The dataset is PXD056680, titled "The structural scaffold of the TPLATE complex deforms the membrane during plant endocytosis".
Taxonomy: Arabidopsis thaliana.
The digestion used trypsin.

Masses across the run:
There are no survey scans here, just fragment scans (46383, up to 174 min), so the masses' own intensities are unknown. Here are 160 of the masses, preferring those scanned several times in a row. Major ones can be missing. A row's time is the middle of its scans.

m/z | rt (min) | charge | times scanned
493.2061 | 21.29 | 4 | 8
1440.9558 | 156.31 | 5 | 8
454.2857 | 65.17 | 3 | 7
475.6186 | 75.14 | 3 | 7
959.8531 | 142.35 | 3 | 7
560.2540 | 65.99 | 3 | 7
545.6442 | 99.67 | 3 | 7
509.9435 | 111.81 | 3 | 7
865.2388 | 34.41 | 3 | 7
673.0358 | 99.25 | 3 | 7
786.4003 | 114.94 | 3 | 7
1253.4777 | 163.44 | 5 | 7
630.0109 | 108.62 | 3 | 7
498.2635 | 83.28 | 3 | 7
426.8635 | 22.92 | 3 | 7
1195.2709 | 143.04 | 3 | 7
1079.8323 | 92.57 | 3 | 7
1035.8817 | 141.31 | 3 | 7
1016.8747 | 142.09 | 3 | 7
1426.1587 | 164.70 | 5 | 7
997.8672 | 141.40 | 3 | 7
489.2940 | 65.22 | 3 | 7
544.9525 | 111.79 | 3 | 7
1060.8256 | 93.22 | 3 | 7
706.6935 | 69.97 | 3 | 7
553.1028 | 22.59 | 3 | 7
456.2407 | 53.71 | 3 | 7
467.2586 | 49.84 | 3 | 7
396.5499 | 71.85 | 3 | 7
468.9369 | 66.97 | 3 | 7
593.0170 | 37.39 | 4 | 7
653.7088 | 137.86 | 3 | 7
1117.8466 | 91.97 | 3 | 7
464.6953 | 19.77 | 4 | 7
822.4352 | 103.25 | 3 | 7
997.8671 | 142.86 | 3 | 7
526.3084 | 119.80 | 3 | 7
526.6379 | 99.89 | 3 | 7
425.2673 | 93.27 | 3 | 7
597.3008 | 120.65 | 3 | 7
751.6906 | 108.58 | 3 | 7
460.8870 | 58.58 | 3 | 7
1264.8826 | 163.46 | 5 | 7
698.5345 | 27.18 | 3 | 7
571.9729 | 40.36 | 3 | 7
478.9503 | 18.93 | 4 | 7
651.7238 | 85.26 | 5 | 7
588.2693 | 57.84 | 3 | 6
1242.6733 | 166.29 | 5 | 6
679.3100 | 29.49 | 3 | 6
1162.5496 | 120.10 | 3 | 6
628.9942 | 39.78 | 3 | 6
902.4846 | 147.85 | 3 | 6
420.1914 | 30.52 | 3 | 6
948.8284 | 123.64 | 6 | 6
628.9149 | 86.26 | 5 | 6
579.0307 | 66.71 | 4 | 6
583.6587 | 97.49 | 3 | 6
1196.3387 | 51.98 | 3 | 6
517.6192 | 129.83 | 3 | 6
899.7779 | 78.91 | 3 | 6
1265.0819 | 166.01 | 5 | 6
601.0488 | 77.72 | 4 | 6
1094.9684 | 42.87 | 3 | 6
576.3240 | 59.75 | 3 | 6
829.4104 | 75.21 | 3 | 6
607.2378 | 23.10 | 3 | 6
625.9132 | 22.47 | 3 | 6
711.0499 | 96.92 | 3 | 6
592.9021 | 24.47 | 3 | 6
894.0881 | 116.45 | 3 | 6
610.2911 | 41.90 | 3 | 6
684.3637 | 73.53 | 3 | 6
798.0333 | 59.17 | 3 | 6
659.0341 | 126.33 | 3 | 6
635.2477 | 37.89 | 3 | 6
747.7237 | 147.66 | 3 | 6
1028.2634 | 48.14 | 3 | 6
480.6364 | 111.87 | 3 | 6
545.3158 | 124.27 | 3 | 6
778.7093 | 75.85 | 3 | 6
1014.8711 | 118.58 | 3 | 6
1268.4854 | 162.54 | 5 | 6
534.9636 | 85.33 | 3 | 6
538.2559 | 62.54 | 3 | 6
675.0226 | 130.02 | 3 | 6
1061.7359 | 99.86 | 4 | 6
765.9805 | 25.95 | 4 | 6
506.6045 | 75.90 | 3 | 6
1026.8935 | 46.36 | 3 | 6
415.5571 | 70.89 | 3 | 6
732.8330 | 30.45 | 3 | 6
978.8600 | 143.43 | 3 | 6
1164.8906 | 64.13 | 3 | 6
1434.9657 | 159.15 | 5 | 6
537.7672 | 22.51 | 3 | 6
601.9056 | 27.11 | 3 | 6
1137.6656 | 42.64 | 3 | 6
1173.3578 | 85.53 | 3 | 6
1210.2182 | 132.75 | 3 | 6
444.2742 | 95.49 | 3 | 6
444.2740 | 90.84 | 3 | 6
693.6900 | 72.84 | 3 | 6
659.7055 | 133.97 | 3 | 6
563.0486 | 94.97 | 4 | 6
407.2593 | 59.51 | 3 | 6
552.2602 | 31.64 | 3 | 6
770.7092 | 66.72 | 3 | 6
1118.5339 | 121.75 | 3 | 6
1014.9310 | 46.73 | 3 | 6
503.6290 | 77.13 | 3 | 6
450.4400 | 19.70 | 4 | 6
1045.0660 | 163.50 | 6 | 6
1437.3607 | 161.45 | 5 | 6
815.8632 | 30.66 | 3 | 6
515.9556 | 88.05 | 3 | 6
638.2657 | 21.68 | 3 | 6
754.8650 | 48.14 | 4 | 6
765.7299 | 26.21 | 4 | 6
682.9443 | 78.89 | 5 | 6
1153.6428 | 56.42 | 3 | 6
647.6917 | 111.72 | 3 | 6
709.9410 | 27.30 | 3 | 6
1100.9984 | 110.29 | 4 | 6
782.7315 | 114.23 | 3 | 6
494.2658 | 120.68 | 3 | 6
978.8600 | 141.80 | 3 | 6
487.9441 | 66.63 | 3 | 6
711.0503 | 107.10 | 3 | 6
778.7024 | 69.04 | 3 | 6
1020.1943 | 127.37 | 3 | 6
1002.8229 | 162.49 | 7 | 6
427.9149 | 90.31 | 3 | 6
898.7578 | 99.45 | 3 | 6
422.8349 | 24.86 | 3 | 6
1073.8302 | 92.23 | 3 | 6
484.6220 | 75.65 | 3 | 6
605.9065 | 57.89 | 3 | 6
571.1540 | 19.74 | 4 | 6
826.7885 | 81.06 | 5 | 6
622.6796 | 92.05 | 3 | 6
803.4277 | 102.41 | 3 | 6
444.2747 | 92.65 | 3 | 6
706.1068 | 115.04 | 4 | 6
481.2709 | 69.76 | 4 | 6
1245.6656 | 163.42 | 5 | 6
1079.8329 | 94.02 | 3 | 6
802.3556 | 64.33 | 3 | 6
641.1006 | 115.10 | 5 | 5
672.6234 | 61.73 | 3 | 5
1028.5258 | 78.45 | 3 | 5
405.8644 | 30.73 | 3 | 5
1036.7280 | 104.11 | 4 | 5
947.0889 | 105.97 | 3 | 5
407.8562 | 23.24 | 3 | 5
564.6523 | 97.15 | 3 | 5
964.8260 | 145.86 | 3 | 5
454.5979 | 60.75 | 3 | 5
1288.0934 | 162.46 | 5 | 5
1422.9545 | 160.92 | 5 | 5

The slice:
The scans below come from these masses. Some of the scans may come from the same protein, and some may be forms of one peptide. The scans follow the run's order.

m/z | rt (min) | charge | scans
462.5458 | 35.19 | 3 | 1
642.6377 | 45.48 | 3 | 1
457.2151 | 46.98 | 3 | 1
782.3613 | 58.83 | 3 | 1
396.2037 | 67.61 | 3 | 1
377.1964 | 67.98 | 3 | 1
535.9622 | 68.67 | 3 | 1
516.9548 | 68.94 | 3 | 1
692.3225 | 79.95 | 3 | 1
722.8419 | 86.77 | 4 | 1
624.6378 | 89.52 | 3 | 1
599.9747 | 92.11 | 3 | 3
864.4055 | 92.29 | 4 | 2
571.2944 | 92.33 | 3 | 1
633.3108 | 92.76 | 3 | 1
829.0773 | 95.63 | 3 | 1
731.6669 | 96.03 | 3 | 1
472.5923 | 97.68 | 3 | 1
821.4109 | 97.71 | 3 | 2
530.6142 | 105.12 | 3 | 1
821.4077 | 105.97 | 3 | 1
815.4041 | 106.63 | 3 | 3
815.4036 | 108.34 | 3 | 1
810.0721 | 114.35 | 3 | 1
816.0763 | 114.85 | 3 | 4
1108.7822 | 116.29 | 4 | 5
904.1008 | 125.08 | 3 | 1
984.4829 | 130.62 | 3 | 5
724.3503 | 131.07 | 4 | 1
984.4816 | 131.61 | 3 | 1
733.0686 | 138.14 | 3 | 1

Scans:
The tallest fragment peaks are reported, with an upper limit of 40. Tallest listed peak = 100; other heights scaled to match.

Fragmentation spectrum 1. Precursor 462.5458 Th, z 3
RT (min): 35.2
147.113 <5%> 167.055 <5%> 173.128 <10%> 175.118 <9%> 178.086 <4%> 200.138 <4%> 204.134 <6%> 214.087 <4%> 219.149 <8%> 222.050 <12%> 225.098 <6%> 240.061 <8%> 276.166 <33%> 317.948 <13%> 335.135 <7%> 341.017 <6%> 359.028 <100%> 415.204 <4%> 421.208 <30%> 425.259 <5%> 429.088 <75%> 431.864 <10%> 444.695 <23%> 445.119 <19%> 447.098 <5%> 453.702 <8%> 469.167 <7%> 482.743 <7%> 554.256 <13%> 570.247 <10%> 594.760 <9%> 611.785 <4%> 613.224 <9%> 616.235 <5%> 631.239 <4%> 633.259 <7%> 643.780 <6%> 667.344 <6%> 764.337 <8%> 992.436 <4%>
Fragment assignments: 147.113: y1, 204.134: y2, 219.149: a2, 570.247: y10(2+), 611.785: y11-CH4SO(2+), 643.780: y11(2+), 764.337: y7, 992.436: y9
Leading candidate: VFM(+15.99)EVDSDKDGK (probable)
Source protein: Calcium-binding EF hand family protein (ATEH1, Q9LM78)

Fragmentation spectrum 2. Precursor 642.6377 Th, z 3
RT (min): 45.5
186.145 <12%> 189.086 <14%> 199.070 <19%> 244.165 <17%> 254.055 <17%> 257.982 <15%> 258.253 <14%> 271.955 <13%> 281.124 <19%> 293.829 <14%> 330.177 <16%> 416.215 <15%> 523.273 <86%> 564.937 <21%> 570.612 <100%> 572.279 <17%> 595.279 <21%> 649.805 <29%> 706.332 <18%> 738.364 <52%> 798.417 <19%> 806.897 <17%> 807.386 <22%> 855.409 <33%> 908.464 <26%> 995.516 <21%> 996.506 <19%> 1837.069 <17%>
Fragment assignments: 189.086: a2, 199.070: b2-H2O, 523.273: y4, 570.612: y16(3+), 649.805: y12(2+), 738.364: y6, 806.897: y15(2+), 855.409: y16(2+), 908.464: y8, 995.516: y9
Leading candidate: ESPSNLDSTSGISQPHNR (probable)
Source protein: Chromatin structure-remodeling complex protein SYD (SYD, F4IHS2)

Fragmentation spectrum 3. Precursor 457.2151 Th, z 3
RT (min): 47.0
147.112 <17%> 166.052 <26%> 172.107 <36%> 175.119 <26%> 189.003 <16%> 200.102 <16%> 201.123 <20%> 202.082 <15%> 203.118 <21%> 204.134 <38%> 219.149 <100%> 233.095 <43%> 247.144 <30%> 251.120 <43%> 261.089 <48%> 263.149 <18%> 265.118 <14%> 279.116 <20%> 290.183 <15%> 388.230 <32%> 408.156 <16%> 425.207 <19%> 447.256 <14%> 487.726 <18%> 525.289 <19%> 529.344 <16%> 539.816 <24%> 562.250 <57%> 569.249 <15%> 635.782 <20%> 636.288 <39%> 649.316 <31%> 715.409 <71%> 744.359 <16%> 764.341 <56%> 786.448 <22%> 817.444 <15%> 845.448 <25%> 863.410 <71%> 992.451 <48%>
Compared with scan 1, this peptide measures about 15.99 Da lighter. Recurring here: that scan's y1, y2, y7 and y9. Moved by the same mass, divided by the ion's charge: that scan's y10(2+) to 562.250, y11(2+) to 635.782.
Fragment assignments: 147.112: y1, 204.134: y2, 219.149: a2, 233.095: ME-CO internal, 247.144: b2, 251.120: FM-CO internal, 261.089: ME internal, 279.116: FM internal, 408.156: FME internal, 447.256: y4, 487.726: y9-H2O(2+), 562.250: y10(2+), 635.782: y11(2+), 649.316: y6, 764.341: y7, 863.410: y8, 992.451: y9
Leading candidate: VFMEVDSDKDGK (secure)
Source protein: Calcium-binding EF hand family protein (ATEH1, Q9LM78)

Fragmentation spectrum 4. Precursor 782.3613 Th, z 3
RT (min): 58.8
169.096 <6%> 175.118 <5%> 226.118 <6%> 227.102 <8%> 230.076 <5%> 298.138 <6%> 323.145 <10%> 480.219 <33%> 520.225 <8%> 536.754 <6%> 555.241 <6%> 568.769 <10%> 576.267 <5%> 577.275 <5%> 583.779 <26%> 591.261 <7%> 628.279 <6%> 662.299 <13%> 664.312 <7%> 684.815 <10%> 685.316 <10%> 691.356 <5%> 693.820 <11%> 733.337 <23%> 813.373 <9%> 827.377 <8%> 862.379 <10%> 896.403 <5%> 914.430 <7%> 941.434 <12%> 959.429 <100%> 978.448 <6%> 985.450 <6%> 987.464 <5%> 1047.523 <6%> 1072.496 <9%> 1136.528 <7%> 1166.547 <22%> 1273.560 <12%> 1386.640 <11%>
Fragment assignments: 227.102: PE internal, 298.138: PEA internal, 323.145: b3, 480.219: y9(2+), 520.225: y4, 555.241: PEAAAD internal, 591.261: y5, 628.279: b13-H2O(2+), 662.299: y6, 664.312: b7, 684.815: b14-H2O(2+), 685.316: b14-NH3(2+), 693.820: b14(2+), 733.337: y7, 827.377: b8, 862.379: y8, 896.403: b9-H2O, 941.434: y9-H2O, 959.429: y9, 985.450: b10, 1273.560: b13, 1386.640: b14
Leading candidate: ANHLGNGYSASSNLPEAAADEEK (secure)
Source protein: Calcium-binding EF hand family protein (ATEH1, Q9LM78)

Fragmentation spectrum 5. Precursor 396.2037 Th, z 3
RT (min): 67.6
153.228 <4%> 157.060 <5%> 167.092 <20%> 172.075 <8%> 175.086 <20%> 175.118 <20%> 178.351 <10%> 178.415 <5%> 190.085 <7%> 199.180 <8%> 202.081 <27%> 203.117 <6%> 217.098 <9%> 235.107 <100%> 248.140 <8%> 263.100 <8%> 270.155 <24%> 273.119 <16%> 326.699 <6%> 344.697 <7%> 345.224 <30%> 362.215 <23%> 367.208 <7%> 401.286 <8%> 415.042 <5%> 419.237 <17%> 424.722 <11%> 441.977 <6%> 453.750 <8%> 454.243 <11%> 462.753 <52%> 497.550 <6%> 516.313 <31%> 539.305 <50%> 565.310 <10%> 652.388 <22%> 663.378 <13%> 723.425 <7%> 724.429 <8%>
Fragment assignments: 175.118: y1, 202.081: SN internal, 235.107: a2, 263.100: b2, 270.155: y4(2+), 273.119: SNA internal, 326.699: y5(2+), 345.224: y3, 362.215: y6(2+), 419.237: y7(2+), 453.750: y8-H2O(2+), 454.243: y8-NH3(2+), 462.753: y8(2+), 539.305: y4, 652.388: y5, 723.425: y6
Leading candidate: DFSNALH(+57.02)GLR (favoured)
Source protein: Endonuclease or glycosyl hydrolase (AN1_LOCUS16600, A0A654FJZ8), if the peptide is right

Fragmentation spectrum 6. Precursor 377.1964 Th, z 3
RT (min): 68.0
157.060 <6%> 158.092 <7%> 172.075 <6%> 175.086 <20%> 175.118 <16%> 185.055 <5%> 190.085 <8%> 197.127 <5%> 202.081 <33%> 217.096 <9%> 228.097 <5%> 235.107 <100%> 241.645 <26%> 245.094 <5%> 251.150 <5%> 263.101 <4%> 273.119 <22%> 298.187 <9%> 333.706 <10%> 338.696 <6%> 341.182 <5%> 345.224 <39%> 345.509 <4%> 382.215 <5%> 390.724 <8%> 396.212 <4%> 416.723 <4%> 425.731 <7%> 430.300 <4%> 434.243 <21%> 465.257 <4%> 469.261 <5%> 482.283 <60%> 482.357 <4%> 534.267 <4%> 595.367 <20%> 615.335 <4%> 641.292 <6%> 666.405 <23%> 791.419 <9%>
Fragment assignments: 158.092: y1-NH3, 175.118: y1, 202.081: SN internal, 235.107: a2, 241.645: y4(2+), 245.094: b2-H2O, 251.150: LH internal, 263.101: b2, 273.119: SNA internal, 298.187: y5(2+), 333.706: y6(2+), 345.224: y3, 382.215: y7-NH3(2+), 390.724: y7(2+), 425.731: y8-NH3(2+), 434.243: y8(2+), 465.257: y4-NH3, 482.283: y4, 595.367: y5, 666.405: y6
Leading candidate: DFSNALHGLR (secure)
Source protein: Endonuclease or glycosyl hydrolase (AN1_LOCUS16600, A0A654FJZ8)

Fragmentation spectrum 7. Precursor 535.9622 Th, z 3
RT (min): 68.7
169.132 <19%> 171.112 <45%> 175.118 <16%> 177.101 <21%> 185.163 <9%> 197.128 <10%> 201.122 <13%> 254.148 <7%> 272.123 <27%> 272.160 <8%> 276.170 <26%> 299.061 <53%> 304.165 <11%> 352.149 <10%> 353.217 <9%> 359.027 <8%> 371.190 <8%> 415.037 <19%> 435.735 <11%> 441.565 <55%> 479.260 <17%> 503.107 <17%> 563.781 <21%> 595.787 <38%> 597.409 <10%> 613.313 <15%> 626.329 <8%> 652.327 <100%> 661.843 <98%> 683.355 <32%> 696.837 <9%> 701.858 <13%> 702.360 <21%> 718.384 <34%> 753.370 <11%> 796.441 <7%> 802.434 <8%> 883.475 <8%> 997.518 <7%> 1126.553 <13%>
Fragment assignments: 171.112: b2, 175.118: y1, 441.565: y12(3+), 479.260: y13(3+), 563.781: y10(2+), 613.313: y11(2+), 626.329: y5, 661.843: y12(2+), 683.355: y6, 718.384: y13(2+), 796.441: y7, 883.475: y8, 997.518: y9, 1126.553: y10
Leading candidate: AVLPVENSLGGSIH(+57.02)R (favoured)
Source protein: Arogenate dehydratase 4, chloroplastic (ADT4, O22241) (or a close relative), if the peptide is right

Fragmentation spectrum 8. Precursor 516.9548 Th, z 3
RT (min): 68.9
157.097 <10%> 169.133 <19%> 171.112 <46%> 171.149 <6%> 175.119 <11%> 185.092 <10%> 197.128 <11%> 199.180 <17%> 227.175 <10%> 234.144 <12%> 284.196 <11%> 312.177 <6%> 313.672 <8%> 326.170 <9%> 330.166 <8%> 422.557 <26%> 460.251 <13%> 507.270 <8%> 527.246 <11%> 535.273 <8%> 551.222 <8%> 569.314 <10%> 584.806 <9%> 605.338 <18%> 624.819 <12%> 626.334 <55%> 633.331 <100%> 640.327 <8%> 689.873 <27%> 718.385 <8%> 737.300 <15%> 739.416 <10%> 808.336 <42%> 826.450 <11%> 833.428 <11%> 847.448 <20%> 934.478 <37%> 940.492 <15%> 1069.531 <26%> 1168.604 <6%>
Fragment assignments: 169.133: PV-CO internal, 171.112: b2, 175.119: y1, 197.128: PV internal, 284.196: b3, 312.177: y2, 313.672: y6(2+), 326.170: PVE internal, 422.557: y12(3+), 460.251: y13(3+), 527.246: PVENS internal, 535.273: y10(2+), 569.314: y5, 584.806: y11(2+), 624.819: y12-NH3(2+), 626.334: y6, 633.331: y12(2+), 640.327: PVENSL internal, 689.873: y13(2+), 739.416: y7, 826.450: y8, 940.492: y9, 1069.531: y10, 1168.604: y11
Leading candidate: AVLPVENSLGGSIHR (secure)
Source protein: Arogenate dehydratase 4, chloroplastic (ADT4, O22241) (or a close relative)

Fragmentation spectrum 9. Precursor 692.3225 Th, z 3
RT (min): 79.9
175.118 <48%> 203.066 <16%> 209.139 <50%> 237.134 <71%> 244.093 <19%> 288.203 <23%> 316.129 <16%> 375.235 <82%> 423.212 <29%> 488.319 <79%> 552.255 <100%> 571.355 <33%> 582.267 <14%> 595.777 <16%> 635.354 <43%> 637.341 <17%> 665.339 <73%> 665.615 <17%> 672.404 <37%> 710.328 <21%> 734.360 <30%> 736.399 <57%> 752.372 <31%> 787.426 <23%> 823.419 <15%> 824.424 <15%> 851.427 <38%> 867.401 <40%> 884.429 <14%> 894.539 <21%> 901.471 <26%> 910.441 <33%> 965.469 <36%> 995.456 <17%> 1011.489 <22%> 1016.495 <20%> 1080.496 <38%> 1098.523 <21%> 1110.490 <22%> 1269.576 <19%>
Fragment assignments: 175.118: y1, 203.066: SD internal, 209.139: a2, 237.134: b2, 244.093: DQ internal, 288.203: y2, 316.129: WE internal, 375.235: y3, 423.212: b3, 488.319: y4, 552.255: b4, 571.355: y5-CH4SO, 595.777: y10-H2O(2+), 635.354: y5, 637.341: a5, 665.339: b5, 672.404: y6-CH4SO, 734.360: b6-H2O, 736.399: y6, 752.372: b6, 787.426: y7-CH4SO, 851.427: y7, 867.401: b7, 901.471: y8-CH4SO, 965.469: y8, 995.456: b8, 1016.495: y9-CH4SO, 1080.496: y9, 1110.490: b9
Leading candidate: HVWELSDQDNDTM(+15.99)LSLR (secure)
Source protein: Calcium-binding EF hand family protein (ATEH1, Q9LM78)

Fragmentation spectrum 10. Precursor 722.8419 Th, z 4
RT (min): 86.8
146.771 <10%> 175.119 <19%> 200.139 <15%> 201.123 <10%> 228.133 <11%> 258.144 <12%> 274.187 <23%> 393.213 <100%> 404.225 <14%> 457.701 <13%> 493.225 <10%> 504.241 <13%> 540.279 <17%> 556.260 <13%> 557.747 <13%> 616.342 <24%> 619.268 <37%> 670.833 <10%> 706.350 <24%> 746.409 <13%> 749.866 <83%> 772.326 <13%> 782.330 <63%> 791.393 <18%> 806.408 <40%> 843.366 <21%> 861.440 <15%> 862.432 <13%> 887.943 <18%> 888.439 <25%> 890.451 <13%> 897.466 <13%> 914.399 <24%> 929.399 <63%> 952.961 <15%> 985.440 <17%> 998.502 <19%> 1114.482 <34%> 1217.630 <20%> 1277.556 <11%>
Fragment assignments: 175.119: y1, 201.123: IS internal, 258.144: VAS internal, 404.225: y4, 457.701: b9(2+), 493.225: b10(2+), 557.747: b11(2+), 670.833: y13(2+), 706.350: y14(2+), 746.409: y8, 749.866: y15(2+), 772.326: b7, 806.408: y16(2+), 843.366: b8, 861.440: y9, 887.943: y17(2+), 888.439: y17(2+) M+1, 914.399: b9, 985.440: b10, 998.502: y10, 1114.482: b11, 1277.556: b12
Leading candidate: EAFHDTAAAAEYISANDLHDTAAVASAR (secure)
Source protein: Arogenate dehydratase 4, chloroplastic (ADT4, O22241)

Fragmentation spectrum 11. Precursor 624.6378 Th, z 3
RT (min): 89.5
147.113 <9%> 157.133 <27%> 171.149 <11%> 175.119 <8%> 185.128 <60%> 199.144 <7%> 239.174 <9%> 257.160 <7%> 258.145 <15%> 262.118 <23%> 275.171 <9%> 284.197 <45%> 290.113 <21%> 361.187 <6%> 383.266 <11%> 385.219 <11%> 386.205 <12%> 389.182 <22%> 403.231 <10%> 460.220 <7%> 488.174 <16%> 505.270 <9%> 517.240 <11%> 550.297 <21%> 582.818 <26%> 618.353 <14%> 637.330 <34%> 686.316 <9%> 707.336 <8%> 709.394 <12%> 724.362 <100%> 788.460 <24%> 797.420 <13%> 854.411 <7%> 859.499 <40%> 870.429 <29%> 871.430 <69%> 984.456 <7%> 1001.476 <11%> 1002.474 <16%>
Fragment assignments: 147.113: y1, 157.133: a2, 171.149: VV-CO internal, 185.128: b2, 199.144: VV internal, 257.160: y2-H2O, 258.145: y2-NH3, 275.171: y2, 284.197: b3, 383.266: b4, 385.219: y3-H2O, 386.205: y3-NH3, 403.231: y3, 550.297: y4, 637.330: y5, 707.336: y6-NH3, 724.362: y6, 854.411: y7-NH3, 870.429: b10, 871.430: y7, 984.456: b11-NH3, 1001.476: b11, 1002.474: y8
Leading candidate: ALVVSGNGGDMFSSFQQK (secure)
Source protein: Calcium-binding EF hand family protein (ATEH1, Q9LM78)

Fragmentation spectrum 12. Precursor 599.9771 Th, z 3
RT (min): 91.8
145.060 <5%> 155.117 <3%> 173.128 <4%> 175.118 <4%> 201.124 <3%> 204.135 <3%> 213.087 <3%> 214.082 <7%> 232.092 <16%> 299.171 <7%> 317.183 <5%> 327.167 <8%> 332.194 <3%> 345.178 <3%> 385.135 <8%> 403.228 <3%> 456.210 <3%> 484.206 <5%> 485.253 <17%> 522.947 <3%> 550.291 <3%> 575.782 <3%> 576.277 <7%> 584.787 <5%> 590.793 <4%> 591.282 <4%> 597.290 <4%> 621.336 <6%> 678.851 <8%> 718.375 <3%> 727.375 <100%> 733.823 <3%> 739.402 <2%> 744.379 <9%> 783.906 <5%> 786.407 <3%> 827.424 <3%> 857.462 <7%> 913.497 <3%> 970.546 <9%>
Fragment assignments: 145.060: b2, 173.128: SL-CO internal, 201.124: SL internal, 214.082: b3-H2O, 232.092: b3, 317.183: a4, 327.167: b4-H2O, 345.178: b4, 522.947: y11(3+), 718.375: y10-H2O(2+), 727.375: y10(2+), 783.906: y11(2+), 827.424: y12(2+)
Leading candidate: SGSLKLYYRE(+57.02)YFSK (outside chance); SGSLKLYYREYFSK(+57.02) (outside chance); SGSLK(+57.02)LYYREYFSK (outside chance)
Source protein: Probable LRR receptor-like serine/threonine-protein kinase At5g59680 (At5g59680, Q9FN93), if the peptide is right

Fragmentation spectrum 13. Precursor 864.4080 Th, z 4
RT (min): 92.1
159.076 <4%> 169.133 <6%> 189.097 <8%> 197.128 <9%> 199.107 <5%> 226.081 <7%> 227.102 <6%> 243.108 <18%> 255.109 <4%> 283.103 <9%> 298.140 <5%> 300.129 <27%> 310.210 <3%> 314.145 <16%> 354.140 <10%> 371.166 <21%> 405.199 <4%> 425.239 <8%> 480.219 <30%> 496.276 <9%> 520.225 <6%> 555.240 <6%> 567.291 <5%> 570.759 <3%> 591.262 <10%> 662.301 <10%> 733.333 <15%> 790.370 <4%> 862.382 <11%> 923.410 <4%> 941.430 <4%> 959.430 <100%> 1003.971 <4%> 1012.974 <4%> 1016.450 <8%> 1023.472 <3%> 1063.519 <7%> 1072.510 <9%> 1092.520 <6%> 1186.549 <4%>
Fragment assignments: 159.076: SA internal, 169.133: PV-CO internal, 197.128: PV internal, 199.107: PE-CO internal, 227.102: PE internal, 283.103: b2-NH3, 298.140: PEA internal, 300.129: b2, 310.210: PVL internal, 354.140: b3-NH3, 371.166: b3, 405.199: y3, 425.239: PVLD internal, 480.219: y9(2+), 496.276: PVLDA internal, 520.225: y4, 555.240: PEAAAD internal, 567.291: b5, 591.262: y5, 662.301: y6, 733.333: y7, 862.382: y8, 941.430: y9-H2O, 959.430: y9, 1003.971: b19-NH3(2+), 1072.510: y10, 1186.549: y11
Leading candidate: (+57.02)-NQAPVLDAPFANHLGNGYSASSNLPEAAADEEK (outside chance)
Source protein: Calcium-binding EF hand family protein (ATEH1, Q9LM78), if the peptide is right

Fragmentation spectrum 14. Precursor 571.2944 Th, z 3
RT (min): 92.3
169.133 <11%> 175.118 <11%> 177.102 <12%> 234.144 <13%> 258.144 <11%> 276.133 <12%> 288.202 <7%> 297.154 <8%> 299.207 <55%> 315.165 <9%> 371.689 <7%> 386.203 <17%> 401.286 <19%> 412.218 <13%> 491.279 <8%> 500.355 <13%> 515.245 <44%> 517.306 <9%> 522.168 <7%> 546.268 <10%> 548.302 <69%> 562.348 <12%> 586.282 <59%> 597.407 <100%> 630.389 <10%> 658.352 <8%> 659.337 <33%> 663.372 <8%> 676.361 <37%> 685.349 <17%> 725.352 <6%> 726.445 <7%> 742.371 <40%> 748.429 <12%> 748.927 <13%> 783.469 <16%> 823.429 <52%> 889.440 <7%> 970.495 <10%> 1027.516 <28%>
Fragment assignments: 234.144: y2, 258.144: b2, 276.133: FQ internal, 297.154: b3-H2O, 315.165: b3, 386.203: b4, 412.218: y8(2+), 491.279: y5, 515.245: b5, 548.302: y6, 586.282: b6, 658.352: y7-H2O, 659.337: y7-NH3, 676.361: y7, 685.349: b7, 742.371: b8, 823.429: y8, 889.440: b9, 970.495: y9, 1027.516: y10
Leading candidate: (+57.02)-ISGAEAVGFFQGSGLSK (favoured)
Source protein: Calcium-binding EF hand family protein (ATEH1, Q9LM78), if the peptide is right

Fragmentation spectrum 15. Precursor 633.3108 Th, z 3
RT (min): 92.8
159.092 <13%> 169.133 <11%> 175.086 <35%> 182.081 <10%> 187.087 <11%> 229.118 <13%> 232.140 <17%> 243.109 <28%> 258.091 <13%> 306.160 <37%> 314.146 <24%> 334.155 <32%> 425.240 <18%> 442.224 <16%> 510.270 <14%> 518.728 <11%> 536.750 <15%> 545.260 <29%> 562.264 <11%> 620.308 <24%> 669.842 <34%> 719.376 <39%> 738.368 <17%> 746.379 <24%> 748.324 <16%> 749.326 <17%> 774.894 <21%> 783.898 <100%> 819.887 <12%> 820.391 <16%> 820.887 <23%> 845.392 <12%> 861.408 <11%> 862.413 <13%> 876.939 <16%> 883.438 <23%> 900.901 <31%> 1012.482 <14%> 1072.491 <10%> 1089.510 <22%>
Fragment assignments: 182.081: y1, 243.109: b2, 314.146: b3, 425.240: PVLD internal, 510.270: b5, 536.750: y10-NH3(2+), 545.260: y10(2+), 845.392: y8, 883.438: y17-H2O(2+), 1072.491: y10-NH3, 1089.510: y10
Leading candidate: NQAPVLDAPFANHLGNGY (probable)
Source protein: Calcium-binding EF hand family protein (ATEH1, Q9LM78)

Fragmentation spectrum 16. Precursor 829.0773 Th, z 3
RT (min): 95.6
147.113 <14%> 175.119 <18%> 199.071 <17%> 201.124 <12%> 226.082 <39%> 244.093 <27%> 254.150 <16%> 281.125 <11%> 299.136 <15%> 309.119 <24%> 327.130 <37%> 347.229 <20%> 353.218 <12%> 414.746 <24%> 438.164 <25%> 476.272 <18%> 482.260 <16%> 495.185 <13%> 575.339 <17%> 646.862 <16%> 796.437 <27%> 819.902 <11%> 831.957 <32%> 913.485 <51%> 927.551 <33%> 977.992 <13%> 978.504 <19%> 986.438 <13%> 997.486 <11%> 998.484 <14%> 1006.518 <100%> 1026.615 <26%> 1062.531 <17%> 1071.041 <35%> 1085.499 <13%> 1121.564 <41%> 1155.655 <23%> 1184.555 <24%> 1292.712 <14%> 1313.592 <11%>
Fragment assignments: 147.113: y1, 201.124: SL internal, 226.082: b2-H2O, 244.093: b2, 254.150: VPG internal, 327.130: b3-H2O, 347.229: y3, 353.218: VVPG internal, 414.746: y8(2+), 476.272: y4, 482.260: PGVVE internal, 575.339: y5, 646.862: y12(2+), 796.437: y15(2+), 831.957: y16(2+), 913.485: y17(2+), 927.551: y9, 1006.518: y19(2+), 1026.615: y10, 1062.531: y20-NH3(2+), 1071.041: y20(2+), 1121.564: y21(2+), 1155.655: y11, 1292.712: y12
Leading candidate: ENTEGEYAGLEHEVVPGVVESLK (secure)
Source protein: Isocitrate dehydrogenase [NAD] regulatory subunit 1, mitochondrial (IDH1, Q8LFC0) (or a close relative)

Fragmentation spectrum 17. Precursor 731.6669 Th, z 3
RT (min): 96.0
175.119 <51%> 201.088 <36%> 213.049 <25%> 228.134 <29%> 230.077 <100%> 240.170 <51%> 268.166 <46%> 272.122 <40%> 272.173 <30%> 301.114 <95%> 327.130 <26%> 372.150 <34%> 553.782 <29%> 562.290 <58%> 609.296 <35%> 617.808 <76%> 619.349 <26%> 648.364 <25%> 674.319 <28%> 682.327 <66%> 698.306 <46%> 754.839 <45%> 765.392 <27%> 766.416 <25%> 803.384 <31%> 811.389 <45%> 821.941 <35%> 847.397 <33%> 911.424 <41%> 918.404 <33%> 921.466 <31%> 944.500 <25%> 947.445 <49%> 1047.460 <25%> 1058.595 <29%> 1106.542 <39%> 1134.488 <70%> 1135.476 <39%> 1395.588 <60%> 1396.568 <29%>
Fragment assignments: 175.119: y1, 201.088: AE internal, 213.049: b2-NH3, 228.134: IN internal, 230.077: b2, 272.122: AAE internal, 301.114: b3, 372.150: b4, 698.306: y11(2+), 754.839: y12(2+), 803.384: y6, 811.389: y13(2+), 911.424: y15(2+), 918.404: y7, 1047.460: y8, 1134.488: y9, 1395.588: y11
Leading candidate: DNAAEALINFSEDQEHYAR (secure)
Source protein: hypothetical protein (AT9943_LOCUS11549, A0A5S9XEF5)

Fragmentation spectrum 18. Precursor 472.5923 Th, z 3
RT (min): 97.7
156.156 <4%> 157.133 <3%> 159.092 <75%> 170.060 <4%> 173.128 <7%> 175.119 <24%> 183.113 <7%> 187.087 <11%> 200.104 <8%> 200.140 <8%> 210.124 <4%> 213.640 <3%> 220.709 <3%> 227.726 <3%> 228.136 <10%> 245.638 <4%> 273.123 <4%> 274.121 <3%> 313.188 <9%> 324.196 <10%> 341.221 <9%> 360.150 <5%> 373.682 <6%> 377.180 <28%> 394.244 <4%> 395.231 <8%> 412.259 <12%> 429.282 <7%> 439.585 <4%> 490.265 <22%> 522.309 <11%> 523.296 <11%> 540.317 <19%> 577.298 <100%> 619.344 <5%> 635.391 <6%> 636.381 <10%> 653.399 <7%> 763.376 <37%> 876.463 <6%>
Fragment assignments: 159.092: imm W, 175.119: y1, 200.104: AQ internal, 200.140: a2, 210.124: b2-H2O, 228.136: b2, 245.638: y4(2+), 273.123: y2-NH3, 274.121: WS internal, 313.188: LAQ internal, 324.196: b3-NH3, 341.221: b3, 360.150: y3-NH3, 373.682: y6-NH3(2+), 377.180: y3, 394.244: b4-H2O, 395.231: b4-NH3, 412.259: b4, 490.265: y4, 522.309: b5-H2O, 523.296: b5-NH3, 540.317: b5, 577.298: y5, 635.391: b6-H2O, 636.381: b6-NH3, 653.399: b6, 763.376: y6, 876.463: y7
Leading candidate: QVLAQIWSLSDR (secure)
Source protein: Calcium-binding EF hand family protein (ATEH1, Q9LM78)

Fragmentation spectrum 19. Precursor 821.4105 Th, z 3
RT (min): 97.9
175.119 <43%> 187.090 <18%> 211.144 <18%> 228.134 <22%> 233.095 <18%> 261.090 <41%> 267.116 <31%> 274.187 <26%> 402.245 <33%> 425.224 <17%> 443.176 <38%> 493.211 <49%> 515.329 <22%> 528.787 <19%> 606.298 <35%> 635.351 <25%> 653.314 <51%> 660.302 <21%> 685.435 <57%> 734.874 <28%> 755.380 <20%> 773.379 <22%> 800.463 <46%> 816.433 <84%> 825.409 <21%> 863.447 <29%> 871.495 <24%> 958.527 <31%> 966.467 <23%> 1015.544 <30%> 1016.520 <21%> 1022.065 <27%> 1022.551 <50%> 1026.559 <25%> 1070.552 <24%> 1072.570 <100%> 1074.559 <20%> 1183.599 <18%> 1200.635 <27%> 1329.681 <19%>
Fragment assignments: 175.119: y1, 228.134: QV internal, 233.095: a2, 261.090: b2, 274.187: y2, 402.245: y3, 515.329: y4, 660.302: b6, 685.435: y6, 755.380: b7-H2O, 773.379: b7, 800.463: y7, 871.495: y8, 958.527: y9, 1015.544: y10, 1072.570: y11, 1183.599: y12-NH3, 1200.635: y12, 1329.681: y13
Leading candidate: MELSQAIVNM(+15.99)EQGGSADGLLQVR (probable)
Source protein: Calcium-binding EF hand family protein (ATEH1, Q9LM78)

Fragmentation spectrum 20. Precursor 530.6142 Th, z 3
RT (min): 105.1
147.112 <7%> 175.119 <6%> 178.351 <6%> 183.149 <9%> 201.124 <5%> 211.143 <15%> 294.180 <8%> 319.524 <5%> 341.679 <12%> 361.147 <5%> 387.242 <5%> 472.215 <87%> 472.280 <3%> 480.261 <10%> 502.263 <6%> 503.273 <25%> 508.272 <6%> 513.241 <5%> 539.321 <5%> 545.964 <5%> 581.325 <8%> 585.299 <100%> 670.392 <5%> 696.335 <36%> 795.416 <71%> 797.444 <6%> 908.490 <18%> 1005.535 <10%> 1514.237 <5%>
Fragment assignments: 147.112: y1, 183.149: IP-CO internal, 211.143: IP internal, 294.180: y2, 341.679: b6(2+), 472.215: b4, 480.261: y3, 503.273: y8(2+), 585.299: b5, 696.335: y5, 795.416: prec(2+), 908.490: y7, 1005.535: y8
Leading candidate: RAEDIPLVSEWFK (secure)
Source protein: Pre-mRNA-processing-splicing factor 8A (PRP8A, Q9SSD2)

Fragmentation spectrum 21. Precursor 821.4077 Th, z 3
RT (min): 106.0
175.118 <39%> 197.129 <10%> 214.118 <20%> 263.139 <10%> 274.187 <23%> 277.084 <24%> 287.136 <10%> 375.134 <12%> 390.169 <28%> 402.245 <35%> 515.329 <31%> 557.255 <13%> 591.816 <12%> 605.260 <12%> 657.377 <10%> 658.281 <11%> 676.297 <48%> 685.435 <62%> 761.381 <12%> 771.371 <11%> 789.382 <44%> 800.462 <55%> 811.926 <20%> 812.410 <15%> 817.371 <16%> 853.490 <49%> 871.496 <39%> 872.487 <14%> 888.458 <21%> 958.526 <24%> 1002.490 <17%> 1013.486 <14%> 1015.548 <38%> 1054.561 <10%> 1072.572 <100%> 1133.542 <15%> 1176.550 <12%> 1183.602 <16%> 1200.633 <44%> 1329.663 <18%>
Same precursor as scan 19, but 8 min later. A modification may sit on another residue here, which would move the fragments between the two sites. The peaks in common include that scan's y6, y7, y8, y9, y10, y11, y12 and y13.
Fragment assignments: 175.118: y1, 214.118: VN internal, 274.187: y2, 277.084: b2, 287.136: SQA internal, 375.134: NME internal, 390.169: b3, 402.245: y3, 515.329: y4, 591.816: y12-H2O(2+), 605.260: b5, 658.281: b6-H2O, 676.297: b6, 685.435: y6, 761.381: a7, 771.371: b7-H2O, 789.382: b7, 800.462: y7, 853.490: y8-H2O, 871.496: y8, 888.458: b8, 958.526: y9, 1002.490: b9, 1015.548: y10, 1054.561: y11-H2O, 1072.572: y11, 1133.542: b10, 1183.602: y12-NH3, 1200.633: y12, 1329.663: y13
Leading candidate: M(+15.99)ELSQAIVNMEQGGSADGLLQVR (secure)
Source protein: Calcium-binding EF hand family protein (ATEH1, Q9LM78)

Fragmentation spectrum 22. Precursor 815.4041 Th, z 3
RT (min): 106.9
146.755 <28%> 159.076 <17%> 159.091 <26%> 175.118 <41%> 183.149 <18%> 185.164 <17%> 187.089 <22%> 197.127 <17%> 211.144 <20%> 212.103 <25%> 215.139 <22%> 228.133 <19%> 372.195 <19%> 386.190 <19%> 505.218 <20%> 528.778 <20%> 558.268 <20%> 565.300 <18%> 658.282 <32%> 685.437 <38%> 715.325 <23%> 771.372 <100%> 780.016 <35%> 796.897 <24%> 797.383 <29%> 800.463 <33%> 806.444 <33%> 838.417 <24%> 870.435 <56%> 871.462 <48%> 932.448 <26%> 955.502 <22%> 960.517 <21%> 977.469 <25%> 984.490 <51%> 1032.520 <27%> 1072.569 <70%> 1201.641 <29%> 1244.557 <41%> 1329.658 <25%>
Fragment assignments: 159.076: SA internal, 175.118: y1, 228.133: QV internal, 658.282: b6, 685.437: y6, 771.372: b7, 800.463: y7, 870.435: b8, 984.490: b9, 1072.569: y11, 1244.557: b11, 1329.658: y13
Leading candidate: M(+15.99)ELS(-18.01)QAIVNMEQGGSADGLLQVR (outside chance); M(+15.99)E(-18.01)LSQAIVNMEQGGSADGLLQVR (outside chance)
Source protein: Calcium-binding EF hand family protein (ATEH1, Q9LM78), if the peptide is right

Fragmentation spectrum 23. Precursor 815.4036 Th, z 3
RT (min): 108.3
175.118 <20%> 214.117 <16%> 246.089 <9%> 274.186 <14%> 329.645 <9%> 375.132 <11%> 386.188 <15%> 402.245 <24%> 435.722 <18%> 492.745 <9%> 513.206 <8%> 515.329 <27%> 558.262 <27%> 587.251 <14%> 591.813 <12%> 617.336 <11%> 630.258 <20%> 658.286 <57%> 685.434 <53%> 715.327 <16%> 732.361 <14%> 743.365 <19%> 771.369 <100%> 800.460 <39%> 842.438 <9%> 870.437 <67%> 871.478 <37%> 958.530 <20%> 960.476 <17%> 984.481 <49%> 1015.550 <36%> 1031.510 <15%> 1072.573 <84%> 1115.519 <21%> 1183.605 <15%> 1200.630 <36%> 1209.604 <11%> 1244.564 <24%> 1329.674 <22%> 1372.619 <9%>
Relative to scan 21, this peptide measures about 18.01 Da lighter. The peaks in common include scan 21's y4, y6, y7, y9, y10, y11, y12 and y13. Shifted by that mass: that scan's b5 to 587.251, b6 to 658.286, b7 to 771.369, b8 to 870.437, b9 to 984.481.
Fragment assignments: 175.118: y1, 214.117: VN internal, 246.089: NM internal, 274.186: y2, 375.132: NME internal, 402.245: y3, 515.329: y4, 587.251: b5, 591.813: y12-H2O(2+), 658.286: b6, 685.434: y6, 771.369: b7, 800.460: y7, 842.438: a8, 870.437: b8, 958.530: y9, 984.481: b9, 1015.550: y10, 1072.573: y11, 1115.519: b10, 1183.605: y12-NH3, 1200.630: y12, 1244.564: b11, 1329.674: y13, 1372.619: b12
Leading candidate: M(+15.99)ELS(-18.01)QAIVNMEQGGSADGLLQVR (uncertain); M(+15.99)E(-18.01)LSQAIVNMEQGGSADGLLQVR (outside chance)
Source protein: Calcium-binding EF hand family protein (ATEH1, Q9LM78)

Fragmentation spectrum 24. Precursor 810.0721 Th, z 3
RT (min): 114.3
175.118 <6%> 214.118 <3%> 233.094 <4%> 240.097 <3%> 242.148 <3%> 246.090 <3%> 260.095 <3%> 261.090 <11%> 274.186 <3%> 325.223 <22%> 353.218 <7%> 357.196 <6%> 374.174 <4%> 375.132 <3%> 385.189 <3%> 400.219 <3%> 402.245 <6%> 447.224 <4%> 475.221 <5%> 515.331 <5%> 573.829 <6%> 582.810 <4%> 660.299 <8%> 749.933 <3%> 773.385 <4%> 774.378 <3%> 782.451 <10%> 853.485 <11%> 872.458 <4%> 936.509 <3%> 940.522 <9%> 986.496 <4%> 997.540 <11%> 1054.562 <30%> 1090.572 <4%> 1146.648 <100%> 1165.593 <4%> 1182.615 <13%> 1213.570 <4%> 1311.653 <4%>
Compared with scan 21, the neutral mass is about 34.01 Da lighter. The peaks in common include that scan's y1, y2, y3 and y4.
Fragment assignments: 175.118: y1, 214.118: VN internal, 233.094: a2, 242.148: LQ internal, 246.090: NM internal, 261.090: b2, 274.186: y2, 374.174: b3, 375.132: NME internal, 400.219: LSQA internal, 402.245: y3, 515.331: y4, 582.810: y12-H2O(2+), 660.299: b6, 773.385: b7, 782.451: y7, 853.485: y8, 872.458: b8, 940.522: y9, 986.496: b9, 997.540: y10, 1054.562: y11, 1165.593: y12-NH3, 1182.615: y12, 1311.653: y13
Leading candidate: MELSQAIVNMEQGGSAD(-18.01)GLLQVR (probable)
Source protein: Calcium-binding EF hand family protein (ATEH1, Q9LM78)

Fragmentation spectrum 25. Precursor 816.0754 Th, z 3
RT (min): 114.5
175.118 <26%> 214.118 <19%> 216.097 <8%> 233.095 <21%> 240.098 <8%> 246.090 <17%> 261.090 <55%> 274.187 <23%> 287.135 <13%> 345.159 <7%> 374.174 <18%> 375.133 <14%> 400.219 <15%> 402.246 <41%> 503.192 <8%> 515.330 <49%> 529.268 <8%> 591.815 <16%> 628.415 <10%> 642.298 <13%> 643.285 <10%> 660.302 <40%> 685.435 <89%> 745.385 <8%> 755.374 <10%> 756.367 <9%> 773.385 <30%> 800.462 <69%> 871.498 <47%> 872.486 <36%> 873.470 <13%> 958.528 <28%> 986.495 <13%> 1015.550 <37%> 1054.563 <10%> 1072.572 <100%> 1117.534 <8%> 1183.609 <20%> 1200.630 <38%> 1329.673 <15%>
Relative to scan 21, this peptide measures about 16.00 Da lighter. Shared peaks include that scan's y6, y7, y8, y9, y10, y11, y12 and y13. Moved by the same mass: scan 21's b2 to 261.090, b3 to 374.174, b6 to 660.302, b7 to 773.385, b9 to 986.495.
Fragment assignments: 175.118: y1, 214.118: VN internal, 216.097: SQ internal, 233.095: a2, 246.090: NM internal, 261.090: b2, 274.187: y2, 287.135: SQA internal, 345.159: VNM internal, 374.174: b3, 375.133: NME internal, 400.219: LSQA internal, 402.246: y3, 503.192: NMEQ internal, 515.330: y4, 591.815: y12-H2O(2+), 628.415: y5, 660.302: b6, 685.435: y6, 745.385: a7, 755.374: b7-H2O, 773.385: b7, 800.462: y7, 871.498: y8, 958.528: y9, 986.495: b9, 1015.550: y10, 1054.563: y11-H2O, 1072.572: y11, 1117.534: b10, 1183.609: y12-NH3, 1200.630: y12, 1329.673: y13
Leading candidate: MELSQAIVNMEQGGSADGLLQVR (secure)
Source protein: Calcium-binding EF hand family protein (ATEH1, Q9LM78)

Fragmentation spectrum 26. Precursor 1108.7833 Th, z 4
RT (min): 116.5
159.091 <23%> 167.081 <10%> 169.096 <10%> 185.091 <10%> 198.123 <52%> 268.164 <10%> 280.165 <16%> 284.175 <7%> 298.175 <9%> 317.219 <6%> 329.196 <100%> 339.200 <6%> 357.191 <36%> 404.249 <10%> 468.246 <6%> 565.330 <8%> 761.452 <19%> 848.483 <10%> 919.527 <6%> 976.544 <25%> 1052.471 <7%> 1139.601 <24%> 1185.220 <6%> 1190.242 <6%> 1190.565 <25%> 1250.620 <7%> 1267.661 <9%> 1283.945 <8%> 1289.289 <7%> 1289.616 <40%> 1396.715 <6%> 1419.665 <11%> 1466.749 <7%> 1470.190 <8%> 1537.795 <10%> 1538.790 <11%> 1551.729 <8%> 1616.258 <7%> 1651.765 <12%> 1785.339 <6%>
Fragment assignments: no assignments
Leading candidate: unknown

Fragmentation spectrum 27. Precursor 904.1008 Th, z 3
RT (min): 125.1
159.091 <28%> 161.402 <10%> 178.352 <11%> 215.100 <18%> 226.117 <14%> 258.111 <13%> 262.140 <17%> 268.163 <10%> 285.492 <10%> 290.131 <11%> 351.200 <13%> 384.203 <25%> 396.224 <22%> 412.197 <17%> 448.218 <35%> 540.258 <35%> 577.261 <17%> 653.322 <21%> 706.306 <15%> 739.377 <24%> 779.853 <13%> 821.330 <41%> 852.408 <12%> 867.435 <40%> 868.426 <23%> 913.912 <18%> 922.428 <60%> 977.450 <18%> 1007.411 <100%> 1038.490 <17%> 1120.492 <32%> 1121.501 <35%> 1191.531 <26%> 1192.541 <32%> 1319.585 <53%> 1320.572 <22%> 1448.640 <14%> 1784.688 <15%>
Fragment assignments: 159.091: imm W, 215.100: b2, 226.117: QP internal, 262.140: y2, 268.163: PGI internal, 396.224: QPGI internal, 412.197: WQP internal, 448.218: y3, 540.258: PAGWQ internal, 577.261: y4, 706.306: y5, 739.377: b7, 821.330: y6, 867.435: b8, 913.912: y16-NH3(2+), 922.428: y16(2+), 977.450: y17-H2O(2+), 1007.411: y7, 1120.492: y8, 1121.501: y8 M+1, 1191.531: y9, 1192.541: y9 M+1, 1319.585: y11, 1448.640: y12
Leading candidate: VDLPAGWQPGIQEGAALWDEEWDK (secure)
Source protein: Calcium-binding EF hand family protein (ATEH1, Q9LM78)

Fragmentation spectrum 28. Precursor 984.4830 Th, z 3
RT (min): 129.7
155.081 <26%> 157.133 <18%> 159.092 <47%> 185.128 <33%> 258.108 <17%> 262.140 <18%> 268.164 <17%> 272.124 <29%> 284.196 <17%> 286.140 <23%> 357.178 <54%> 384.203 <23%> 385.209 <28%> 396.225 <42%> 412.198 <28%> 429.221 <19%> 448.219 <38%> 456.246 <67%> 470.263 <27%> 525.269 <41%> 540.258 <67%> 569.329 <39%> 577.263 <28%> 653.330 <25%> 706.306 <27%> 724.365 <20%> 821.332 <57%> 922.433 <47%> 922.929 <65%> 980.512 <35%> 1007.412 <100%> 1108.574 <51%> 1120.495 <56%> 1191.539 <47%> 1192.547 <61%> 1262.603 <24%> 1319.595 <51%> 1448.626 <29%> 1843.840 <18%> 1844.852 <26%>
Relative to scan 27, this peptide measures about 241.15 Da heavier. Shared peaks include scan 27's y5, y6, y7, y8, y9, y11, y12 and y16(2+). Moved by the same mass: that scan's b2 to 456.246 (b4 here), b7 to 980.512 (b9 here), b8 to 1108.574 (b10 here).
Fragment assignments: 155.081: PG internal, 157.133: a2, 159.092: imm W, 185.128: b2, 258.108: QE internal, 262.140: y2, 268.164: PGI internal, 272.124: VD(+57.02) internal, 284.196: b3, 286.140: D(+57.02)L internal, 385.209: LVD(+57.02) internal, 396.225: QPGI internal, 412.198: WQP internal, 448.219: y3, 456.246: b4, 525.269: PGIQE internal, 540.258: PAGWQ internal, 569.329: b5, 577.263: y4, 706.306: y5, 821.332: y6, 922.433: y16(2+), 922.929: y16(2+) M+1, 980.512: b9, 1007.412: y7, 1108.574: b10, 1120.495: y8, 1191.539: y9, 1192.547: y9 M+1, 1319.595: y11, 1448.626: y12, 1843.840: y16, 1844.852: y16 M+1
Leading candidate: ALVD(+57.02)LPAGWQPGIQEGAALWDEEWDK (probable)
Source protein: Calcium-binding EF hand family protein (ATEH1, Q9LM78)

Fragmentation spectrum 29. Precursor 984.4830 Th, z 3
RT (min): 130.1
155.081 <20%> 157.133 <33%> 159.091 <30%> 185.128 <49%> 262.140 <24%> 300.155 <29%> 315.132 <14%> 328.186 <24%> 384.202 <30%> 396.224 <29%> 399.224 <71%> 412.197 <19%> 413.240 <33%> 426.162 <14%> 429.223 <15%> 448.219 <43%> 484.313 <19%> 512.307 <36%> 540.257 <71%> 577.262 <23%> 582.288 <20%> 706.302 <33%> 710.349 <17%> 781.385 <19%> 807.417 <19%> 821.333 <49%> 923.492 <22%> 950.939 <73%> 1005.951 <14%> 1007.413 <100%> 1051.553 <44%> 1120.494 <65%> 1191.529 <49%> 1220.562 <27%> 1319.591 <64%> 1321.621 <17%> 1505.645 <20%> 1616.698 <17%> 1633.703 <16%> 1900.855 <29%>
The same precursor as scan 28 and at about the same time. A modification may sit on another residue here, which would move the fragments between the two sites. Shared peaks include that scan's y3, y4, y5, y6, y7, y8, y9 and y11.
Fragment assignments: 155.081: PG internal, 157.133: a2, 159.091: imm W, 185.128: b2, 262.140: y2, 328.186: LVD internal, 396.224: QPGI internal, 399.224: b4, 412.197: WQP internal, 448.219: y3, 484.313: a5, 512.307: b5, 540.257: PAGWQ internal, 577.262: y4, 582.288: PGIQE(+57.02) internal, 706.302: y5, 821.333: y6, 923.492: b9, 950.939: y16(2+), 1005.951: y17-H2O(2+), 1007.413: y7, 1051.553: b10, 1120.494: y8, 1191.529: y9, 1220.562: y21(2+), 1319.591: y11, 1505.645: y12, 1616.698: y13-NH3, 1633.703: y13, 1900.855: y16
Leading candidate: ALVDLPAGWQPGIQE(+57.02)GAALWDEEWDK (favoured)
Source protein: Calcium-binding EF hand family protein (ATEH1, Q9LM78), if the peptide is right

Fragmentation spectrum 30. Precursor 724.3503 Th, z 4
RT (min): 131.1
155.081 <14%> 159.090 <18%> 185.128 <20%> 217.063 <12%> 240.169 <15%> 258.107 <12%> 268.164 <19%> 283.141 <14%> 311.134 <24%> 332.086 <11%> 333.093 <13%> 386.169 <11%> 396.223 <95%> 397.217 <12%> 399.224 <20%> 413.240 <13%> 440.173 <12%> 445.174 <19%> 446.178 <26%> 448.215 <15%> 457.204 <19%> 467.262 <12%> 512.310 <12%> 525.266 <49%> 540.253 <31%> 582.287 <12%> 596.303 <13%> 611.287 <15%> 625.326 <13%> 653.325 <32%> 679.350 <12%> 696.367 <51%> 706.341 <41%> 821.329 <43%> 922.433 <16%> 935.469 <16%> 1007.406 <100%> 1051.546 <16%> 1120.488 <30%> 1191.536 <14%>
Relative to scan 28, this peptide measures about 57.06 Da lighter. Shared peaks include that scan's b2, y3, y6, y7, y8, y9 and y16(2+).
Fragment assignments: 159.090: imm W, 185.128: b2, 258.107: EGA internal, 268.164: PGI internal, 283.141: QPG internal, 386.169: QEGA internal, 396.223: QPGI internal, 399.224: b4, 448.215: y3, 512.310: b5, 525.266: PGIQE internal, 540.253: PAGWQ internal, 582.287: PGIQEG internal, 821.329: y6, 922.433: y16(2+), 1007.406: y7, 1051.546: b10, 1120.488: y8, 1191.536: y9
Leading candidate: ALVDLPAGWQPGIQEGAALWDEEWDK (probable)
Source protein: Calcium-binding EF hand family protein (ATEH1, Q9LM78)

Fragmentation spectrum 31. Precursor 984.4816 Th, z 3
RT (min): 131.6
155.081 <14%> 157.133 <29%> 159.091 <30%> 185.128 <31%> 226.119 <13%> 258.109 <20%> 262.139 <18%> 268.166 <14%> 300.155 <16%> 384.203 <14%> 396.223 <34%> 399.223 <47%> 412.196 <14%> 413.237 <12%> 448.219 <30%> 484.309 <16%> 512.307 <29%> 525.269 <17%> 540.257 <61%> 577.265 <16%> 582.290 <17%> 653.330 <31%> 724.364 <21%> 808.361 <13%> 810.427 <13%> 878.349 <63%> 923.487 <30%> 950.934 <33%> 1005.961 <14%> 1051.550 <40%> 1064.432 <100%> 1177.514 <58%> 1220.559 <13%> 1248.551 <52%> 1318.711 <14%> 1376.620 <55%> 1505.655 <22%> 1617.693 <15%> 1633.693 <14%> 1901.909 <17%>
Fragment assignments: 155.081: PG internal, 157.133: a2, 159.091: imm W, 185.128: b2, 226.119: QP internal, 258.109: QE internal, 262.139: y2, 268.166: PGI internal, 396.223: QPGI internal, 399.223: b4, 412.196: WQP internal, 448.219: y3, 484.309: a5, 512.307: b5, 525.269: PGIQE internal, 540.257: PAGWQ internal, 577.265: y4, 582.290: PGIQEG internal, 808.361: y13-H2O(2+), 878.349: y6, 923.487: b9, 950.934: y16(2+), 1005.961: y17-H2O(2+), 1051.550: b10, 1064.432: y7, 1177.514: y8, 1220.559: y21(2+), 1248.551: y9, 1318.711: b13, 1376.620: y11, 1505.655: y12, 1633.693: y13
Leading candidate: ALVDLPAGWQPGIQEGAALWDE(+57.02)EWDK (uncertain); ALVDLPAGWQPGIQEGAALWD(+57.02)EEWDK (outside chance)
Source protein: Calcium-binding EF hand family protein (ATEH1, Q9LM78), if the peptide is right

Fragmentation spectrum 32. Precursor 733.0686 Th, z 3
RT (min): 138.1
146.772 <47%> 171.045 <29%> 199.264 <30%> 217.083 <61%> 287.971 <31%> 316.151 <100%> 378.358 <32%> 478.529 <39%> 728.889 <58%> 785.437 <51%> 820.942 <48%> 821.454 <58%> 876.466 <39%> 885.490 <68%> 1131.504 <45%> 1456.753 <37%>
Fragment assignments: 217.083: b2, 316.151: b3, 728.889: y13(2+), 785.437: y14(2+), 820.942: y15(2+), 876.466: y16-NH3(2+), 1456.753: y13
Leading candidate: TDVIQALGGVEGILEH(+57.02)TLFK (outside chance); TDVIQALGGVEGILE(+57.02)HTLFK (outside chance); TDVIQALGGVE(+57.02)GILEHTLFK (outside chance)
Source protein: Pre-mRNA-processing-splicing factor 8A (PRP8A, Q9SSD2) (or a close relative), if the peptide is right

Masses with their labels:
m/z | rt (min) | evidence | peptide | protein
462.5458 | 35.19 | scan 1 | VFM(+15.99)EVDSDKDGK | ATEH1
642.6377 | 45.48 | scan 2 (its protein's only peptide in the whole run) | ESPSNLDSTSGISQPHNR | SYD (rests on one peptide)
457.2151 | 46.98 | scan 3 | VFMEVDSDKDGK | ATEH1
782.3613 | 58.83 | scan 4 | ANHLGNGYSASSNLPEAAADEEK | ATEH1
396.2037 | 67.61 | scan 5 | DFSNALH(+57.02)GLR (uncertain) | Endonuclease or glycosyl hydrolase (A0A654FJZ8), if the peptide is right
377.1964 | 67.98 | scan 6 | DFSNALHGLR | Endonuclease or glycosyl hydrolase (A0A654FJZ8)
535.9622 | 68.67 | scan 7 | AVLPVENSLGGSIH(+57.02)R (uncertain) | ADT4 (or a close relative), if the peptide is right
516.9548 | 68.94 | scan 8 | AVLPVENSLGGSIHR | ADT4 (or a close relative)
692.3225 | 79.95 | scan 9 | HVWELSDQDNDTM(+15.99)LSLR | ATEH1
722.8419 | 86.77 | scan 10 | EAFHDTAAAAEYISANDLHDTAAVASAR | ADT4
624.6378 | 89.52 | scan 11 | ALVVSGNGGDMFSSFQQK | ATEH1
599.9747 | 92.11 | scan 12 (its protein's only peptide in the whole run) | SGSLKLYYRE(+57.02)YFSK (only a guess) | At5g59680, if the peptide is right (rests on one peptide)
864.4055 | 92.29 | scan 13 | (+57.02)-NQAPVLDAPFANHLGNGYSASSNLPEAAADEEK (only a guess) | ATEH1, if the peptide is right
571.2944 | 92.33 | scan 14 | (+57.02)-ISGAEAVGFFQGSGLSK (uncertain) | ATEH1, if the peptide is right
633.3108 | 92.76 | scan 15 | NQAPVLDAPFANHLGNGY | ATEH1
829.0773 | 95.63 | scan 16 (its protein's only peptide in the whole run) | ENTEGEYAGLEHEVVPGVVESLK | IDH1 (or a close relative) (rests on one peptide)
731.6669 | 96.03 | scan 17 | DNAAEALINFSEDQEHYAR | hypothetical protein (A0A5S9XEF5)
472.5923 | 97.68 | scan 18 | QVLAQIWSLSDR | ATEH1
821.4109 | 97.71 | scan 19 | MELSQAIVNM(+15.99)EQGGSADGLLQVR | ATEH1
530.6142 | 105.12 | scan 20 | RAEDIPLVSEWFK | PRP8A
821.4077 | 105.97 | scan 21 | M(+15.99)ELSQAIVNMEQGGSADGLLQVR | ATEH1
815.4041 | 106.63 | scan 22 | M(+15.99)ELS(-18.01)QAIVNMEQGGSADGLLQVR (only a guess) | ATEH1, if the peptide is right
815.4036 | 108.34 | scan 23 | M(+15.99)ELS(-18.01)QAIVNMEQGGSADGLLQVR (site uncertain) | ATEH1
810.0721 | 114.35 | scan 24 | MELSQAIVNMEQGGSAD(-18.01)GLLQVR | ATEH1
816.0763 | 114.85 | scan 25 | MELSQAIVNMEQGGSADGLLQVR | ATEH1
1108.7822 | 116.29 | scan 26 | unlabelled | -
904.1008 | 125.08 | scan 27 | VDLPAGWQPGIQEGAALWDEEWDK | ATEH1
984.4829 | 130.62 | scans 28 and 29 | ALVD(+57.02)LPAGWQPGIQEGAALWDEEWDK | ATEH1
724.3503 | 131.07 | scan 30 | ALVDLPAGWQPGIQEGAALWDEEWDK | ATEH1
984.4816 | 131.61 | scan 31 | ALVDLPAGWQPGIQEGAALWDE(+57.02)EWDK (only a guess) | ATEH1, if the peptide is right
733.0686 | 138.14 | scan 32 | TDVIQALGGVEGILEH(+57.02)TLFK (only a guess) | PRP8A (or a close relative), if the peptide is right

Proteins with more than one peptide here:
- Scans 1, 3, 4, 9, 11, 15, 18, 19, 21, 23, 24, 25, 27, 28 and 30: 9 peptides of Calcium-binding EF hand family protein (ATEH1, Q9LM78). These scans cover residues 43-54, 246-263, 366-377, 399-415, 508-540, 626-648 and 678-703 of its 1019 residues. Scans 13, 14, 22, 29 and 31 may belong here too.
- Scans 8 and 10: 2 peptides of Arogenate dehydratase 4, chloroplastic (ADT4, O22241). These scans cover residues 171-185 and 247-274 of its 424 residues. 1 of the peptides could also come from a close relative. Scan 7 may belong here too.